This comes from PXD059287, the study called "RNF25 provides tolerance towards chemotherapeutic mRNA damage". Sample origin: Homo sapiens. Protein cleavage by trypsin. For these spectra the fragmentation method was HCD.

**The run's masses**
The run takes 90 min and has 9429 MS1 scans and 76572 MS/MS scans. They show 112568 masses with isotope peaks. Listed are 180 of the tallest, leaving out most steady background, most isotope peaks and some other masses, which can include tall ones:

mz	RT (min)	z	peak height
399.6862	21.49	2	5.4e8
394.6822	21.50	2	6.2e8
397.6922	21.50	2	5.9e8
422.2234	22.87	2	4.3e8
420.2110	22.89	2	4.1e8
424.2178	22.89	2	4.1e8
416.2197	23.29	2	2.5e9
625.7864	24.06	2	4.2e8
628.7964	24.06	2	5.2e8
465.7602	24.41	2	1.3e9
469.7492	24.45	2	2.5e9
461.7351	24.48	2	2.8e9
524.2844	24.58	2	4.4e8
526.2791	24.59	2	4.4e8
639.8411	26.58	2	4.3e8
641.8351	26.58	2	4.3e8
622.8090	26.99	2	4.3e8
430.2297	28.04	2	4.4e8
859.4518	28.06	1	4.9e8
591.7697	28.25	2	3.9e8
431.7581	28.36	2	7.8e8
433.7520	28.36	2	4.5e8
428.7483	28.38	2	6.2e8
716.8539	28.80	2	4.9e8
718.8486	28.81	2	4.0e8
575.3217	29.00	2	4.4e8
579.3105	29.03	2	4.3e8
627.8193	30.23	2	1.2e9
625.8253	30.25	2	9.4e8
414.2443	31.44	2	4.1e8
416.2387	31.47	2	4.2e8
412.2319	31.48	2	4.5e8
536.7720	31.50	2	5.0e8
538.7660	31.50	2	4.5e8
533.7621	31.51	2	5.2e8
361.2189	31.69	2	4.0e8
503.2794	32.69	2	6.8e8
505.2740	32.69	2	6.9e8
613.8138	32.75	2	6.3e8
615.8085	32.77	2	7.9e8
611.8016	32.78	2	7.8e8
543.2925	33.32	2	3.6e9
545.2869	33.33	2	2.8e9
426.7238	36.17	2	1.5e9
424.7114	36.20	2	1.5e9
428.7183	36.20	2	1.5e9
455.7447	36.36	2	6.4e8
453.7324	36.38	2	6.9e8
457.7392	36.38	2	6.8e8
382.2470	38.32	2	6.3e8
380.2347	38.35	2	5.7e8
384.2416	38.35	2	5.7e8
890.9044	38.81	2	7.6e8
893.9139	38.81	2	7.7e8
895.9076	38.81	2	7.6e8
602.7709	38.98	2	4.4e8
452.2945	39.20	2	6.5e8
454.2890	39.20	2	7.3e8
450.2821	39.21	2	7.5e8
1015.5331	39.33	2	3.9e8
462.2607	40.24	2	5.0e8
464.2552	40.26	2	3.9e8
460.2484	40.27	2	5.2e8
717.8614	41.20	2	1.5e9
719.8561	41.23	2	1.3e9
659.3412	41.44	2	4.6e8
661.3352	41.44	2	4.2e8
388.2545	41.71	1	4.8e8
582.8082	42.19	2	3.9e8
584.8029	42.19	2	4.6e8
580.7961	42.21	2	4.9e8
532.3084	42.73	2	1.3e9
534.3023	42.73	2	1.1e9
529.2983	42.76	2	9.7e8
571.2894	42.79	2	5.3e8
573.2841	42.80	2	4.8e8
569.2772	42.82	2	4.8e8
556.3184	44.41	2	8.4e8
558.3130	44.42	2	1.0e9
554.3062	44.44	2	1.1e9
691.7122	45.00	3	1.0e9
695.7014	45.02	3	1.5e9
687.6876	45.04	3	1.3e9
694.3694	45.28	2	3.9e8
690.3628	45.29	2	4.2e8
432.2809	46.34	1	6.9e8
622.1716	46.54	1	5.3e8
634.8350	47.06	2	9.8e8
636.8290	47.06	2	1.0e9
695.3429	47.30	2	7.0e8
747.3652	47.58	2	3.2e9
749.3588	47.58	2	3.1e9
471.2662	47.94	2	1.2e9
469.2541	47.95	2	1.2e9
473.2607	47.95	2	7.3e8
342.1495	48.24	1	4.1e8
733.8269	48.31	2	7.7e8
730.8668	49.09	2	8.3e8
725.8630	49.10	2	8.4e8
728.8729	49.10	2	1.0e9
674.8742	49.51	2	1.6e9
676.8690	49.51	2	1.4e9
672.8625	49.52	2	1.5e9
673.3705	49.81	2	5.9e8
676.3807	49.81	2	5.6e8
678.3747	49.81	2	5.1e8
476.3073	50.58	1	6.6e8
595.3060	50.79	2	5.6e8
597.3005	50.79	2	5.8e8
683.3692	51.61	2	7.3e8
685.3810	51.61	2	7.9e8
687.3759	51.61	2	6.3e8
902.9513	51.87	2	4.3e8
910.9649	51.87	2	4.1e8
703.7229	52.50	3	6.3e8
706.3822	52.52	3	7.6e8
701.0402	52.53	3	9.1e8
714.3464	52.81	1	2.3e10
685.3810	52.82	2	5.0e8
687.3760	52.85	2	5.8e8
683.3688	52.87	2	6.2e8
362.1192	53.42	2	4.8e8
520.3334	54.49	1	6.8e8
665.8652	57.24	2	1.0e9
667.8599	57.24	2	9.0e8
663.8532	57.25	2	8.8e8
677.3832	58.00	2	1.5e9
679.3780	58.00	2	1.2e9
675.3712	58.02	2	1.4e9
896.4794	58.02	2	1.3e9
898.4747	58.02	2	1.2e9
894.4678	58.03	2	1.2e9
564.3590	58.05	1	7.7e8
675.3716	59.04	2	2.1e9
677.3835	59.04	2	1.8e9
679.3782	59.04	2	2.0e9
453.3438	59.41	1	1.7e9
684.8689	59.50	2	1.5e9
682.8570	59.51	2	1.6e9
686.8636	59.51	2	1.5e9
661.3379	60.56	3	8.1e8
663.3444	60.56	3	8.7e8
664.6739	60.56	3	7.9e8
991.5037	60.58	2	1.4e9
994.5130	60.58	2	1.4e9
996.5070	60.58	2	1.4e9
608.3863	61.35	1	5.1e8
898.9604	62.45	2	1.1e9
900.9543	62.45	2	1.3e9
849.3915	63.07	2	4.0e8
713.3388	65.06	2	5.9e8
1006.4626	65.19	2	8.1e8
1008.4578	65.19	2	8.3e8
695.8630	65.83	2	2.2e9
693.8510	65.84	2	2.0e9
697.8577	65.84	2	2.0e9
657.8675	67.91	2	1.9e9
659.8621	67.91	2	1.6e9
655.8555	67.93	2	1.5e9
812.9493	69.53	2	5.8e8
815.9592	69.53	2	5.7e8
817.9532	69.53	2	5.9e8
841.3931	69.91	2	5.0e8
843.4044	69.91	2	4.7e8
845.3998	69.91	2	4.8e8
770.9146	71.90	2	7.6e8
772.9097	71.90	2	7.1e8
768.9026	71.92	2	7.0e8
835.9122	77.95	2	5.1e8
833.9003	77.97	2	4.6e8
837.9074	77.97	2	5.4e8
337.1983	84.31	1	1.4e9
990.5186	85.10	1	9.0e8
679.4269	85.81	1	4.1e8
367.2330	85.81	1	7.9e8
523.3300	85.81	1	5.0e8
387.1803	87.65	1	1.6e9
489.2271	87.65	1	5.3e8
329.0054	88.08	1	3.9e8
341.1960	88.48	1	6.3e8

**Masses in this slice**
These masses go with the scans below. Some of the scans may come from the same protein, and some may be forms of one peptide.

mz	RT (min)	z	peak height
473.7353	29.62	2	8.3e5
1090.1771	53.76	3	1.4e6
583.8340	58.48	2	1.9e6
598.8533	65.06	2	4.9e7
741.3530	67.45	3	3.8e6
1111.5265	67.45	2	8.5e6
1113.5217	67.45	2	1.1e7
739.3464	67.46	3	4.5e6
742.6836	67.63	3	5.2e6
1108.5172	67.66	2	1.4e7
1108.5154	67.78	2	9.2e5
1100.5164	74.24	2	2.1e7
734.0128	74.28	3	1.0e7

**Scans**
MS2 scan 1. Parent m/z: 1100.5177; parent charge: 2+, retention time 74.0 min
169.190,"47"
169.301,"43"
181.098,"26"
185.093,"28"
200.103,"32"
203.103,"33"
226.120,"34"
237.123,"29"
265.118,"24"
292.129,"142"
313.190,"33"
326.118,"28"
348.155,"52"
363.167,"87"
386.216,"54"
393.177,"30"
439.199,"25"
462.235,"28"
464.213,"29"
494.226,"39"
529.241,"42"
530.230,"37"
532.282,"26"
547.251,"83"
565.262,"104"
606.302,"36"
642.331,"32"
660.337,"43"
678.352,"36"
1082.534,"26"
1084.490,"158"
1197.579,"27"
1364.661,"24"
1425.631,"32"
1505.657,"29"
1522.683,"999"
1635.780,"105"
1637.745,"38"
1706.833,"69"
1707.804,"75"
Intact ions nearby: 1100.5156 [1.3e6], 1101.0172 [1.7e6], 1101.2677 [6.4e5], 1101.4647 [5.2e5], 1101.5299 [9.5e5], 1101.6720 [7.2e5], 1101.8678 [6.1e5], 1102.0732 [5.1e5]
Fragment assignments: 185.093 [b2-H2O]; 200.103 [QA internal]; 203.103 [b2]; 237.123 [TY-CO internal]; 265.118 [TY internal]; 292.129 [YQ internal]; 313.190 [QAL internal]; 326.118 [PC[+125.0477] internal]; 348.155 [b3-H2O]; 363.167 [YQA internal]; 386.216 [y3]; 393.177 [TYQ internal]; 439.199 [LPC[+125.0477] internal]; 464.213 [TYQA internal]; 494.226 [b4]; 547.251 [b5-H2O]; 565.262 [b5]; 606.302 [y5]; 660.337 [b6-H2O]; 678.352 [b6]; 1084.490 [y9]; 1197.579 [y10]; 1425.631 [y11]; 1505.657 [y12-NH3]; 1522.683 [y12]; 1635.780 [y13]
Hits:
- TTYQALPC[+125.0477]LPSMYGYPNR: very likely, 90%
Protein: Coatomer subunit alpha (COPA, P53621)

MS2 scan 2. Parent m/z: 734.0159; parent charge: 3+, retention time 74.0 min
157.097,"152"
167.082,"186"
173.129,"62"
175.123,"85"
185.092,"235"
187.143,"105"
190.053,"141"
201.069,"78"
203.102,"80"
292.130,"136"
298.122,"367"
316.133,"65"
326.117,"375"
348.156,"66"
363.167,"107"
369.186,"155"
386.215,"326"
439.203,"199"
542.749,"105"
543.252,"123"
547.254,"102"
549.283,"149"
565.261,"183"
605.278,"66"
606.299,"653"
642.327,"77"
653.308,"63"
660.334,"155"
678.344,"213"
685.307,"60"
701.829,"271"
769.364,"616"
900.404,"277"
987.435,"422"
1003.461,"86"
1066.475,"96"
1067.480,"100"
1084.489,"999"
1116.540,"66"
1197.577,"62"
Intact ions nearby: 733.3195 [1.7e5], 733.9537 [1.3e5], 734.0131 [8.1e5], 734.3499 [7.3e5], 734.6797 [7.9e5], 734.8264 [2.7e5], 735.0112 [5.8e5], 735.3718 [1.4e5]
The same neutral mass as scan 1, in a different charge state and at about the same time. The peaks in common include that scan's b2, b5, b6, y3, y5, y9 and y10.
Fragment assignments: 185.092 [b2-H2O]; 203.102 [b2]; 292.130 [YQ internal]; 298.122 [PC[+125.0477]-CO internal]; 316.133 [PSM internal]; 326.117 [PC[+125.0477] internal]; 348.156 [b3-H2O]; 363.167 [YQA internal]; 369.186 [y3-NH3]; 386.215 [y3]; 439.203 [LPC[+125.0477] internal]; 542.749 [y9 2+]; 543.252 [y9 2+ iso1]; 547.254 [b5-H2O]; 549.283 [y4]; 565.261 [b5]; 606.299 [y5]; 660.334 [b6-H2O]; 678.344 [b6]; 769.364 [y6]; 900.404 [y7]; 987.435 [y8]; 1003.461 [b8]; 1066.475 [y9-H2O]; 1067.480 [y9-H2O iso1]; 1084.489 [y9]; 1116.540 [b9]; 1197.577 [y10]
Hits:
- TTYQALPC[+125.0477]LPSMYGYPNR: very likely, 90%
Protein: Coatomer subunit alpha (COPA, P53621)

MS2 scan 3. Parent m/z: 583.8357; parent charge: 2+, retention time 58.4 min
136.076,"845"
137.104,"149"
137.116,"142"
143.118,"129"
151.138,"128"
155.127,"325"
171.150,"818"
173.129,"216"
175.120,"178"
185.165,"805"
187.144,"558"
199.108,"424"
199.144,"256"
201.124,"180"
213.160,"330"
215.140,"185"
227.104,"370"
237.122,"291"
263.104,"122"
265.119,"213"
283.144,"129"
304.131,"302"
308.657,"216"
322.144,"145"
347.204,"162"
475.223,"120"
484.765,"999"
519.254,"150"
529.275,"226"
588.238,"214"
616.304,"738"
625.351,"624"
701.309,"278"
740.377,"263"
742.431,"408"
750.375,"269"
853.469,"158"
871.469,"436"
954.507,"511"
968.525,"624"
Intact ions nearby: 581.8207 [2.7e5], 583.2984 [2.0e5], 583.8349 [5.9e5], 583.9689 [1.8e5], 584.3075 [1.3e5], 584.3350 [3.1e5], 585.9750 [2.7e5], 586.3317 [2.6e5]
Fragment assignments: 151.138 [y1]; 185.165 [a2]; 213.160 [b2]; 475.223 [PTEF internal]; 625.351 [y5]; 740.377 [y6]; 853.469 [y7]; 954.507 [y8]
Hits:
- VLTIDPTEFK[Label:2H(4)]: near certain, 99%
Protein: Coatomer subunit alpha (COPA, P53621)

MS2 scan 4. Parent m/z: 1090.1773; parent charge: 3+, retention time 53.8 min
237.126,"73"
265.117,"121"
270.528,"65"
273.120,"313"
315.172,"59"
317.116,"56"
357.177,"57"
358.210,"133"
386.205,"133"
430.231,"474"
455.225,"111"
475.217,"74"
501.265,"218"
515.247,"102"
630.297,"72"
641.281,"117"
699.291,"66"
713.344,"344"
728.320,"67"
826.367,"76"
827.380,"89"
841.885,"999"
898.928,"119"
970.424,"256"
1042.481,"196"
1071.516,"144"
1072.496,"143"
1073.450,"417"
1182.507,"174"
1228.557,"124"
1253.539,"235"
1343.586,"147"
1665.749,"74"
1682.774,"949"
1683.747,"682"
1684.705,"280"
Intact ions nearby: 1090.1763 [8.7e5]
Fragment assignments: 237.126 [TY-CO internal]; 265.117 [TY internal]; 273.120 [b3]; 315.172 [y3-H2O]; 357.177 [y7 2+]; 358.210 [a4]; 386.205 [b4]; 430.231 [y4]; 455.225 [PK[GG]D internal]; 501.265 [y5]; 515.247 [b5]; 699.291 [b7-NH3]; 713.344 [y7]; 728.320 [PK[GG]DADS internal]; 827.380 [y8]; 841.885 [y15 2+]; 1042.481 [y10]; 1228.557 [y12]; 1343.586 [y13]; 1665.749 [b15-NH3]; 1682.774 [b15]
Hits:
- ASNLENSTYDLYTIPK[GG]DADSQNPDAPEGK as its M+1 isotope: very likely, 85%
Protein: Coatomer subunit alpha (COPA, P53621)

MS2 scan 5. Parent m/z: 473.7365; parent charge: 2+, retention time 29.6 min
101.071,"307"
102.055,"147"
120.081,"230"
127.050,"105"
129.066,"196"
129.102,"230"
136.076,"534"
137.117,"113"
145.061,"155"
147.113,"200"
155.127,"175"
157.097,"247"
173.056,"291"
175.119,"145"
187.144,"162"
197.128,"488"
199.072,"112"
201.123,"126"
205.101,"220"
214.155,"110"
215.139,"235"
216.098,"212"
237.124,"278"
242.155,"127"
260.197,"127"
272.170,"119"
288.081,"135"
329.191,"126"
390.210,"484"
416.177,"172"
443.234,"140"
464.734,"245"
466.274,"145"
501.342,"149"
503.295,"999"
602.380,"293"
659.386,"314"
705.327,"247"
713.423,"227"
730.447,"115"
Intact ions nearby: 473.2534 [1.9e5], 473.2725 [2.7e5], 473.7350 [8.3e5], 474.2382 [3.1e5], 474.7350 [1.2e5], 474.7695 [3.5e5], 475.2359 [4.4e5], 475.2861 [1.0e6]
Fragment assignments: 101.071 [a1]; 120.081 [immonium F]; 137.117 [y1-H2O]; 155.127 [y1]; 214.155 [a2]; 329.191 [y3]; 443.234 [y4]; 464.734 [parent-H2O 2+]; 705.327 [b6]
Hits:
- QLDFNSSK[Label:13C(6)15N(2)]: likely, 65%
Protein: Coatomer subunit alpha (COPA, P53621), if the peptide is right

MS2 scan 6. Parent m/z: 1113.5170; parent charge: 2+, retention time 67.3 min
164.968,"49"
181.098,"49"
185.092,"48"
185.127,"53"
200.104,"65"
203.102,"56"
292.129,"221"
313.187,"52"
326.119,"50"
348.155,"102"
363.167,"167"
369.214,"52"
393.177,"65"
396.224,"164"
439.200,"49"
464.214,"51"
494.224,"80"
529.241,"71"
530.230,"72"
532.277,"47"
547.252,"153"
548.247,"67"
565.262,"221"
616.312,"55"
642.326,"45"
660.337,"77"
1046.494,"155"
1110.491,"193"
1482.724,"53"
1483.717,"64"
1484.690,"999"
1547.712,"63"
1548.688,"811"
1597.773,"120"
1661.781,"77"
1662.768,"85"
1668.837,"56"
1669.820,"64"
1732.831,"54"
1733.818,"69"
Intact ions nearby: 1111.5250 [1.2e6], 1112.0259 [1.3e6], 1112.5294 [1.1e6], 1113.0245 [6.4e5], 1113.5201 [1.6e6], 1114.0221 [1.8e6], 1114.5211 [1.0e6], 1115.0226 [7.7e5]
Against scan 2, the neutral mass is about 25.99 Da heavier. Recurring here: that scan's b2 and b5. Shifted by that mass: scan 2's y9 to 1110.491.
Fragment assignments: 185.092 [b2-H2O]; 185.127 [y1]; 200.104 [QA internal]; 203.102 [b2]; 292.129 [YQ internal]; 313.187 [QAL internal]; 326.119 [PC[+125.0477] internal]; 348.155 [b3-H2O]; 363.167 [YQA internal]; 393.177 [TYQ internal]; 396.224 [y3]; 439.200 [LPC[+125.0477] internal]; 464.214 [TYQA internal]; 494.224 [b4]; 547.252 [b5-H2O]; 565.262 [b5]; 616.312 [y5]; 660.337 [b6-H2O]; 1046.494 [y9-CH4SO]; 1110.491 [y9]; 1484.690 [y12-CH4SO]; 1548.688 [y12]; 1597.773 [y13-CH4SO]; 1661.781 [y13]
Hits:
- TTYQALPC[+125.0477]LPSM[+15.9949]YGYPNR[+10.0083]: very likely, 90%
Protein: Coatomer subunit alpha (COPA, P53621)

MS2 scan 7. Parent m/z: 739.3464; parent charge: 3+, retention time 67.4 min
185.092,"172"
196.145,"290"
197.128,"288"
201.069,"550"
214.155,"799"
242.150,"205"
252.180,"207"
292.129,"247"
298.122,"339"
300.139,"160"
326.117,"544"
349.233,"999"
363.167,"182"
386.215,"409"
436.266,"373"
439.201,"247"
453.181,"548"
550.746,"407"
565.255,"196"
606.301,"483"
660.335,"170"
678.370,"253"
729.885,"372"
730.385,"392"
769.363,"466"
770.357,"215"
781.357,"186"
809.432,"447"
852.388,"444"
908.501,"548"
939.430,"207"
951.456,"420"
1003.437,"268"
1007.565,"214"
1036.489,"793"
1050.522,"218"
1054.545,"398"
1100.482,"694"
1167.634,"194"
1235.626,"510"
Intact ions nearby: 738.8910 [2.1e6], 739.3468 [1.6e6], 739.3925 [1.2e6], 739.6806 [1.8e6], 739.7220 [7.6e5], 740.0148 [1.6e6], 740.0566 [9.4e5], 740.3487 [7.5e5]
Compared with scan 6, this peptide measures about 10.00 Da lighter. The peaks in common include scan 6's b5. Shifted by that mass: scan 6's y3 to 386.215, y5 to 606.301, y9 to 1100.482.
Fragment assignments: 185.092 [b2-H2O]; 363.167 [YQA internal]; 386.215 [y3]; 439.201 [LPC[+125.0477] internal]; 550.746 [y9 2+]; 565.255 [b5]; 606.301 [y5]; 660.335 [b6-H2O]; 769.363 [y6]; 939.430 [y8-CH4SO]; 1036.489 [y9-CH4SO]; 1100.482 [y9]
Hits:
- TTYQALPC[+125.0477]LPSM[+15.9949]YGYPNR: very likely, 90%
Protein: Coatomer subunit alpha (COPA, P53621)

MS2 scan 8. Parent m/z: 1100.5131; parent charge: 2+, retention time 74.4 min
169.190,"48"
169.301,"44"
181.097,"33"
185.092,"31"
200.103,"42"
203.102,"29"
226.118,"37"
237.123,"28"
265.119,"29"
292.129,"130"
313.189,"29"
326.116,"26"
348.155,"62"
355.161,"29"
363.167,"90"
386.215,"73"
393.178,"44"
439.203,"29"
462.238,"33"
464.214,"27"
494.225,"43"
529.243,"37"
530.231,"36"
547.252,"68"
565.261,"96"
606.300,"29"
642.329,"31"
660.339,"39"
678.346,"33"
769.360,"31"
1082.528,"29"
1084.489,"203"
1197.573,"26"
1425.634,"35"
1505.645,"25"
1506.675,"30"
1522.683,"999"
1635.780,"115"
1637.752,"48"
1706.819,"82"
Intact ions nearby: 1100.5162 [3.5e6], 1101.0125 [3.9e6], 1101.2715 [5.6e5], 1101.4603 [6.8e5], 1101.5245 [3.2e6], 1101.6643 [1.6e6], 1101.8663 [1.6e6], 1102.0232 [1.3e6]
Same precursor as scan 1 and at about the same time. The peaks in common include scan 1's b6, y3, y5, y9, y10, y11, y12 and y13.
Fragment assignments: 185.092 [b2-H2O]; 200.103 [QA internal]; 203.102 [b2]; 237.123 [TY-CO internal]; 265.119 [TY internal]; 292.129 [YQ internal]; 313.189 [QAL internal]; 326.116 [PC[+125.0477] internal]; 348.155 [b3-H2O]; 363.167 [YQA internal]; 386.215 [y3]; 393.178 [TYQ internal]; 439.203 [LPC[+125.0477] internal]; 464.214 [TYQA internal]; 494.225 [b4]; 547.252 [b5-H2O]; 565.261 [b5]; 606.300 [y5]; 660.339 [b6-H2O]; 678.346 [b6]; 769.360 [y6]; 1084.489 [y9]; 1197.573 [y10]; 1425.634 [y11]; 1505.645 [y12-NH3]; 1522.683 [y12]; 1635.780 [y13]; 1706.819 [y14]
Hits:
- TTYQALPC[+125.0477]LPSMYGYPNR: very likely, 90%
Protein: Coatomer subunit alpha (COPA, P53621)

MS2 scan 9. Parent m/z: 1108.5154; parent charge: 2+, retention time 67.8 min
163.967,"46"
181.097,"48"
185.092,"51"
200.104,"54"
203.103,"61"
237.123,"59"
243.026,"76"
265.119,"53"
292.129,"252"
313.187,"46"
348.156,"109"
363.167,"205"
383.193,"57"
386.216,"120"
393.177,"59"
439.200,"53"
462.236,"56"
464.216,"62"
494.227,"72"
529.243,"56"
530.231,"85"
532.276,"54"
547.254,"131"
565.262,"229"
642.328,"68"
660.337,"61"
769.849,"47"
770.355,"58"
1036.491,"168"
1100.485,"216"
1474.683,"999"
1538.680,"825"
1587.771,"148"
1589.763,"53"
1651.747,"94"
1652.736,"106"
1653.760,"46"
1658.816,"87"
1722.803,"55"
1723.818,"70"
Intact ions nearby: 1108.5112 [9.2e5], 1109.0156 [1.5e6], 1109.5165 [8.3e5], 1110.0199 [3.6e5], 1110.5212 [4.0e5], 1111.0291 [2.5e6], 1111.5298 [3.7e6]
Same neutral mass as scan 7, at another charge and at about the same time. Recurring here: that scan's b5, y3 and y9.
Fragment assignments: 185.092 [b2-H2O]; 203.103 [b2]; 313.187 [QAL internal]; 348.156 [b3-H2O]; 363.167 [YQA internal]; 386.216 [y3]; 393.177 [TYQ internal]; 439.200 [LPC[+125.0477] internal]; 464.216 [TYQA internal]; 494.227 [b4]; 547.254 [b5-H2O]; 565.262 [b5]; 660.337 [b6-H2O]; 769.849 [y12 2+]; 770.355 [y12 2+ iso1]; 1036.491 [y9-CH4SO]; 1100.485 [y9]; 1474.683 [y12-CH4SO]; 1538.680 [y12]; 1587.771 [y13-CH4SO]; 1651.747 [y13]; 1722.803 [y14]; 1723.818 [y14 iso1]
Hits:
- TTYQALPC[+125.0477]LPSM[+15.9949]YGYPNR: very likely, 90%
Protein: Coatomer subunit alpha (COPA, P53621)

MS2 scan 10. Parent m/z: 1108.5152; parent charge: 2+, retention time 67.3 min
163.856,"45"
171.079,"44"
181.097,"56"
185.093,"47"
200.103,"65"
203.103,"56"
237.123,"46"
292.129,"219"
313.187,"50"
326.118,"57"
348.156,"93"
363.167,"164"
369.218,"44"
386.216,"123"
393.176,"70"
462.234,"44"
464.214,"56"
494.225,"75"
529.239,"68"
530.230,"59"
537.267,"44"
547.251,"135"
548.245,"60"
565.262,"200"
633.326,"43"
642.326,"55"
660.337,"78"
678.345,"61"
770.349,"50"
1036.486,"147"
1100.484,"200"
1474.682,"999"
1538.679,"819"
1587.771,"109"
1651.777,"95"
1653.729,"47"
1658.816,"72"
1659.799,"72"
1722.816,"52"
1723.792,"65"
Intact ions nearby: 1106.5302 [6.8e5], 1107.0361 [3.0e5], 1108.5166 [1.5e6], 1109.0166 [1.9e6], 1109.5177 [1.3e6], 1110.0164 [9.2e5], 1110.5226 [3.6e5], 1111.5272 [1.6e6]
Same precursor as scan 9 and at about the same time. Shared peaks include scan 9's b2, b4, b5, y3, y9, y12, y13 and y14.
Fragment assignments: 185.093 [b2-H2O]; 200.103 [QA internal]; 203.103 [b2]; 292.129 [YQ internal]; 313.187 [QAL internal]; 326.118 [PC[+125.0477] internal]; 348.156 [b3-H2O]; 363.167 [YQA internal]; 386.216 [y3]; 393.176 [TYQ internal]; 464.214 [TYQA internal]; 494.225 [b4]; 537.267 [a5]; 547.251 [b5-H2O]; 565.262 [b5]; 660.337 [b6-H2O]; 678.345 [b6]; 1036.486 [y9-CH4SO]; 1100.484 [y9]; 1474.682 [y12-CH4SO]; 1538.679 [y12]; 1587.771 [y13-CH4SO]; 1651.777 [y13]; 1722.816 [y14]
Hits:
- TTYQALPC[+125.0477]LPSM[+15.9949]YGYPNR: very likely, 90%
Protein: Coatomer subunit alpha (COPA, P53621)

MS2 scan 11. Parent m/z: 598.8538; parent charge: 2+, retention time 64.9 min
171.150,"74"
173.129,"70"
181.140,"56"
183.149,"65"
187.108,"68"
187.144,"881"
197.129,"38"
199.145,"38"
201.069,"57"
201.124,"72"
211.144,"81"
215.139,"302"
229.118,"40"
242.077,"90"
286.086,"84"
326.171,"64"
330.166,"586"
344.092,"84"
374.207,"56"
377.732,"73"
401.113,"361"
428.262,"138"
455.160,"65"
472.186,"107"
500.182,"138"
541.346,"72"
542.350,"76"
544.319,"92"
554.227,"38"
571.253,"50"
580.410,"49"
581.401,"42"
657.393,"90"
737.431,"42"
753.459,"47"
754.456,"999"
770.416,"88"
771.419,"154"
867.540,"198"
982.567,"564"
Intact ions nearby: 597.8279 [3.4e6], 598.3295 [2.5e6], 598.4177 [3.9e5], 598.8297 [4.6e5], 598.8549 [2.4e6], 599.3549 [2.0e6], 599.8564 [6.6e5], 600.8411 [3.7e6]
Fragment assignments: 173.129 [VT-CO internal]; 181.140 [y1]; 183.149 [LP-CO internal]; 187.144 [a2]; 197.129 [b2-H2O]; 201.124 [VT internal]; 211.144 [LP internal]; 215.139 [b2]; 229.118 [LD internal]; 326.171 [DLP internal]; 330.166 [b3]; 374.207 [PIY internal]; 377.732 [y6 2+]; 544.319 [y4]; 737.431 [y6-NH3]; 754.456 [y6]; 867.540 [y7]; 982.567 [y8]
Hits:
- TLDLPIYVTR[Label:13C(6)]: near certain, 99%
Protein: Coatomer subunit alpha (COPA, P53621)

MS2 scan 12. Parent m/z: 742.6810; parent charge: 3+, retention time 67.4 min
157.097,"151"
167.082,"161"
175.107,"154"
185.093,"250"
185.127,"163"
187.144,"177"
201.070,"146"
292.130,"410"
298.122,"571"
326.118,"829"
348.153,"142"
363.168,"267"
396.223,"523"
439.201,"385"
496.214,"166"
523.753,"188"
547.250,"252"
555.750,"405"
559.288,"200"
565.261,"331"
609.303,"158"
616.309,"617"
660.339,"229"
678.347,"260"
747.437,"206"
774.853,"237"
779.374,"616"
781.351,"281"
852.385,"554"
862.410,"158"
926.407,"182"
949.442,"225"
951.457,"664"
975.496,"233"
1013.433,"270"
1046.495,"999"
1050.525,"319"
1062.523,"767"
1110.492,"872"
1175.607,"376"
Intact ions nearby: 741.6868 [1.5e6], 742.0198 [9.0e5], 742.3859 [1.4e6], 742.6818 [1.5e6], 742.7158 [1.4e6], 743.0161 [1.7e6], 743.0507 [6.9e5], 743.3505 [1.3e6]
Same neutral mass as scan 6, in a different charge state and at about the same time. Recurring here: scan 6's b5, y1, y3, y5 and y9.
Fragment assignments: 175.107 [a2]; 185.093 [b2-H2O]; 185.127 [y1]; 292.130 [YQ internal]; 298.122 [PC[+125.0477]-CO internal]; 326.118 [PC[+125.0477] internal]; 348.153 [b3-H2O]; 363.168 [YQA internal]; 396.223 [y3]; 439.201 [LPC[+125.0477] internal]; 523.753 [y9-CH4SO 2+]; 547.250 [b5-H2O]; 555.750 [y9 2+]; 559.288 [y4]; 565.261 [b5]; 616.309 [y5]; 660.339 [b6-H2O]; 678.347 [b6]; 774.853 [y12 2+]; 779.374 [y6]; 862.410 [y7-CH4SO]; 926.407 [y7]; 949.442 [y8-CH4SO]; 1013.433 [y8]; 1046.495 [y9-CH4SO]; 1110.492 [y9]
Hits:
- TTYQALPC[+125.0477]LPSM[+15.9949]YGYPNR[+10.0083]: very likely, 90%
Protein: Coatomer subunit alpha (COPA, P53621)

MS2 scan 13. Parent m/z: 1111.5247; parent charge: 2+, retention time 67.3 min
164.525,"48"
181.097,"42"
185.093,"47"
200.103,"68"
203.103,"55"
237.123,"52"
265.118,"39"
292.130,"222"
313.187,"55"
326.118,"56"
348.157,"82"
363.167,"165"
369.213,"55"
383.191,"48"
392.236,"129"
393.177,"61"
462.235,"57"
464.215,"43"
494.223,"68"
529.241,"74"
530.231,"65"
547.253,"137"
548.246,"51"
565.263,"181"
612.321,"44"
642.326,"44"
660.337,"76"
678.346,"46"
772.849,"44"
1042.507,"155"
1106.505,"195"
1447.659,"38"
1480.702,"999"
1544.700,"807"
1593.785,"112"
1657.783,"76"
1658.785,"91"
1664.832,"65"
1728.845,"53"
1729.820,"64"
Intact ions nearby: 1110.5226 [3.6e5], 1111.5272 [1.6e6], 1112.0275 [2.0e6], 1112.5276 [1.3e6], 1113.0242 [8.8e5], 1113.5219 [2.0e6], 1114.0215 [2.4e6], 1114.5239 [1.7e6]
Relative to scan 7, the neutral mass is about 6.02 Da heavier. Recurring here: scan 7's b5. Moved by the same mass: scan 7's y3 to 392.236, y5 to 612.321, y9 to 1106.505.
Fragment assignments: 185.093 [b2-H2O]; 200.103 [QA internal]; 203.103 [b2]; 237.123 [TY-CO internal]; 265.118 [TY internal]; 292.130 [YQ internal]; 313.187 [QAL internal]; 326.118 [PC[+125.0477] internal]; 348.157 [b3-H2O]; 363.167 [YQA internal]; 392.236 [y3]; 393.177 [TYQ internal]; 464.215 [TYQA internal]; 494.223 [b4]; 547.253 [b5-H2O]; 565.263 [b5]; 612.321 [y5]; 660.337 [b6-H2O]; 678.346 [b6]; 772.849 [y12 2+]; 1042.507 [y9-CH4SO]; 1106.505 [y9]; 1447.659 [b12]; 1480.702 [y12-CH4SO]; 1544.700 [y12]; 1593.785 [y13-CH4SO]; 1657.783 [y13]; 1658.785 [y13 iso1]; 1664.832 [y14-CH4SO]
Hits:
- TTYQALPC[+125.0477]LPSM[+15.9949]YGYPNR[+6.0201]: very likely, 90%
Protein: Coatomer subunit alpha (COPA, P53621)

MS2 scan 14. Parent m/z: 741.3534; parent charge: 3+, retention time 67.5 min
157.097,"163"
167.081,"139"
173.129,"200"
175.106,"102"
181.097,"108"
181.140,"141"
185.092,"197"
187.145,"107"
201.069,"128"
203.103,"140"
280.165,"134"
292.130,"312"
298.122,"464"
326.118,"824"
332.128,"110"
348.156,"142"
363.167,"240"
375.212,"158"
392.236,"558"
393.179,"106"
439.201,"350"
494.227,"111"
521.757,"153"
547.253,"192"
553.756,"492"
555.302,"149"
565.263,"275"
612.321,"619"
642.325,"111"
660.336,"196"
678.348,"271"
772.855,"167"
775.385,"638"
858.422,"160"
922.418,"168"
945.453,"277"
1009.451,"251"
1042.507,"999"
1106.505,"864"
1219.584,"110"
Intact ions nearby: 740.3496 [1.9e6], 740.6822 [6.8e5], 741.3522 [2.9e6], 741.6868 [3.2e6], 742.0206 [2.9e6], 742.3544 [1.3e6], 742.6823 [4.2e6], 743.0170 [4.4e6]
Same neutral mass as scan 13, at another charge and at about the same time. Recurring here: that scan's b2, b4, b5, b6, y3, y5, y9 and y12 2+.
Fragment assignments: 175.106 [a2]; 181.140 [y1]; 185.092 [b2-H2O]; 203.103 [b2]; 292.130 [YQ internal]; 298.122 [PC[+125.0477]-CO internal]; 326.118 [PC[+125.0477] internal]; 332.128 [PSM[+15.9949] internal]; 348.156 [b3-H2O]; 363.167 [YQA internal]; 375.212 [y3-NH3]; 392.236 [y3]; 393.179 [TYQ internal]; 439.201 [LPC[+125.0477] internal]; 494.227 [b4]; 521.757 [y9-CH4SO 2+]; 547.253 [b5-H2O]; 553.756 [y9 2+]; 555.302 [y4]; 565.263 [b5]; 612.321 [y5]; 660.336 [b6-H2O]; 678.348 [b6]; 772.855 [y12 2+]; 858.422 [y7-CH4SO]; 922.418 [y7]; 945.453 [y8-CH4SO]; 1009.451 [y8]; 1042.507 [y9-CH4SO]; 1106.505 [y9]; 1219.584 [y10]
Hits:
- TTYQALPC[+125.0477]LPSM[+15.9949]YGYPNR[+6.0201]: very likely, 90%
Protein: Coatomer subunit alpha (COPA, P53621)

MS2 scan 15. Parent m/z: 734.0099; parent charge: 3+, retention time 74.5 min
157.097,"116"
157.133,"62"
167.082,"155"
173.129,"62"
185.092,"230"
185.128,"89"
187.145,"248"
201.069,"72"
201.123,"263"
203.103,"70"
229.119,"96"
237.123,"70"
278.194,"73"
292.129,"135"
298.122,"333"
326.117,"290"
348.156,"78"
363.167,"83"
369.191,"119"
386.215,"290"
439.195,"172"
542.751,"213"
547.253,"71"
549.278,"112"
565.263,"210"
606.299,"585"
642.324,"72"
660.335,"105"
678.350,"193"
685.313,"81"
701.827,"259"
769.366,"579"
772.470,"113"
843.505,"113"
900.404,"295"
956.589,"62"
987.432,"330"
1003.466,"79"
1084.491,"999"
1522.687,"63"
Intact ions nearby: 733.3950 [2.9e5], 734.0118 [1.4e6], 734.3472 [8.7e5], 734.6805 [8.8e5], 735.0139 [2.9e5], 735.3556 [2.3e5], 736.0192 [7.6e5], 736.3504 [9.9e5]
Same neutral mass as scan 8, at another charge and at about the same time. Shared peaks include scan 8's b2, b5, b6, y3, y5, y6, y9 and y12.
Fragment assignments: 157.133 [AL-CO internal]; 185.092 [b2-H2O]; 185.128 [AL internal]; 203.103 [b2]; 292.129 [YQ internal]; 298.122 [PC[+125.0477]-CO internal]; 326.117 [PC[+125.0477] internal]; 348.156 [b3-H2O]; 363.167 [YQA internal]; 369.191 [y3-NH3]; 386.215 [y3]; 542.751 [y9 2+]; 547.253 [b5-H2O]; 549.278 [y4]; 565.263 [b5]; 606.299 [y5]; 660.335 [b6-H2O]; 678.350 [b6]; 769.366 [y6]; 900.404 [y7]; 987.432 [y8]; 1003.466 [b8]; 1084.491 [y9]; 1522.687 [y12]
Hits:
- TTYQALPC[+125.0477]LPSMYGYPNR: very likely, 90%
Protein: Coatomer subunit alpha (COPA, P53621)

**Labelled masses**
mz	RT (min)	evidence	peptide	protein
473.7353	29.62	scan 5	QLDFNSSK[Label:13C(6)15N(2)] (uncertain)	COPA, if the peptide is right
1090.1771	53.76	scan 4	ASNLENSTYDLYTIPK[GG]DADSQNPDAPEGK as its M+1 isotope	COPA
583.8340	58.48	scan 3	VLTIDPTEFK[Label:2H(4)]	COPA
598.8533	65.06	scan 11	TLDLPIYVTR[Label:13C(6)]	COPA
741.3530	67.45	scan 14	TTYQALPC[+125.0477]LPSM[+15.9949]YGYPNR[+6.0201]	COPA
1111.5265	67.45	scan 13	TTYQALPC[+125.0477]LPSM[+15.9949]YGYPNR[+6.0201]	COPA
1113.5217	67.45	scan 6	TTYQALPC[+125.0477]LPSM[+15.9949]YGYPNR[+10.0083]	COPA
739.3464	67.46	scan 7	TTYQALPC[+125.0477]LPSM[+15.9949]YGYPNR	COPA
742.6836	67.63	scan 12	TTYQALPC[+125.0477]LPSM[+15.9949]YGYPNR[+10.0083]	COPA
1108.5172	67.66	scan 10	TTYQALPC[+125.0477]LPSM[+15.9949]YGYPNR	COPA
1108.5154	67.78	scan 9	TTYQALPC[+125.0477]LPSM[+15.9949]YGYPNR	COPA
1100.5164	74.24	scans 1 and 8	TTYQALPC[+125.0477]LPSMYGYPNR	COPA
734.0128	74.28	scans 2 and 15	TTYQALPC[+125.0477]LPSMYGYPNR	COPA

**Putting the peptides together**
- Scans 1, 2, 3, 4, 6, 7, 8, 9, 10, 11, 12, 13, 14 and 15: 4 peptides of Coatomer subunit alpha (COPA, P53621). These scans cover residues 383-411, 563-572, 589-598 and 968-985 of its 1224 residues. Scan 5 may belong here too.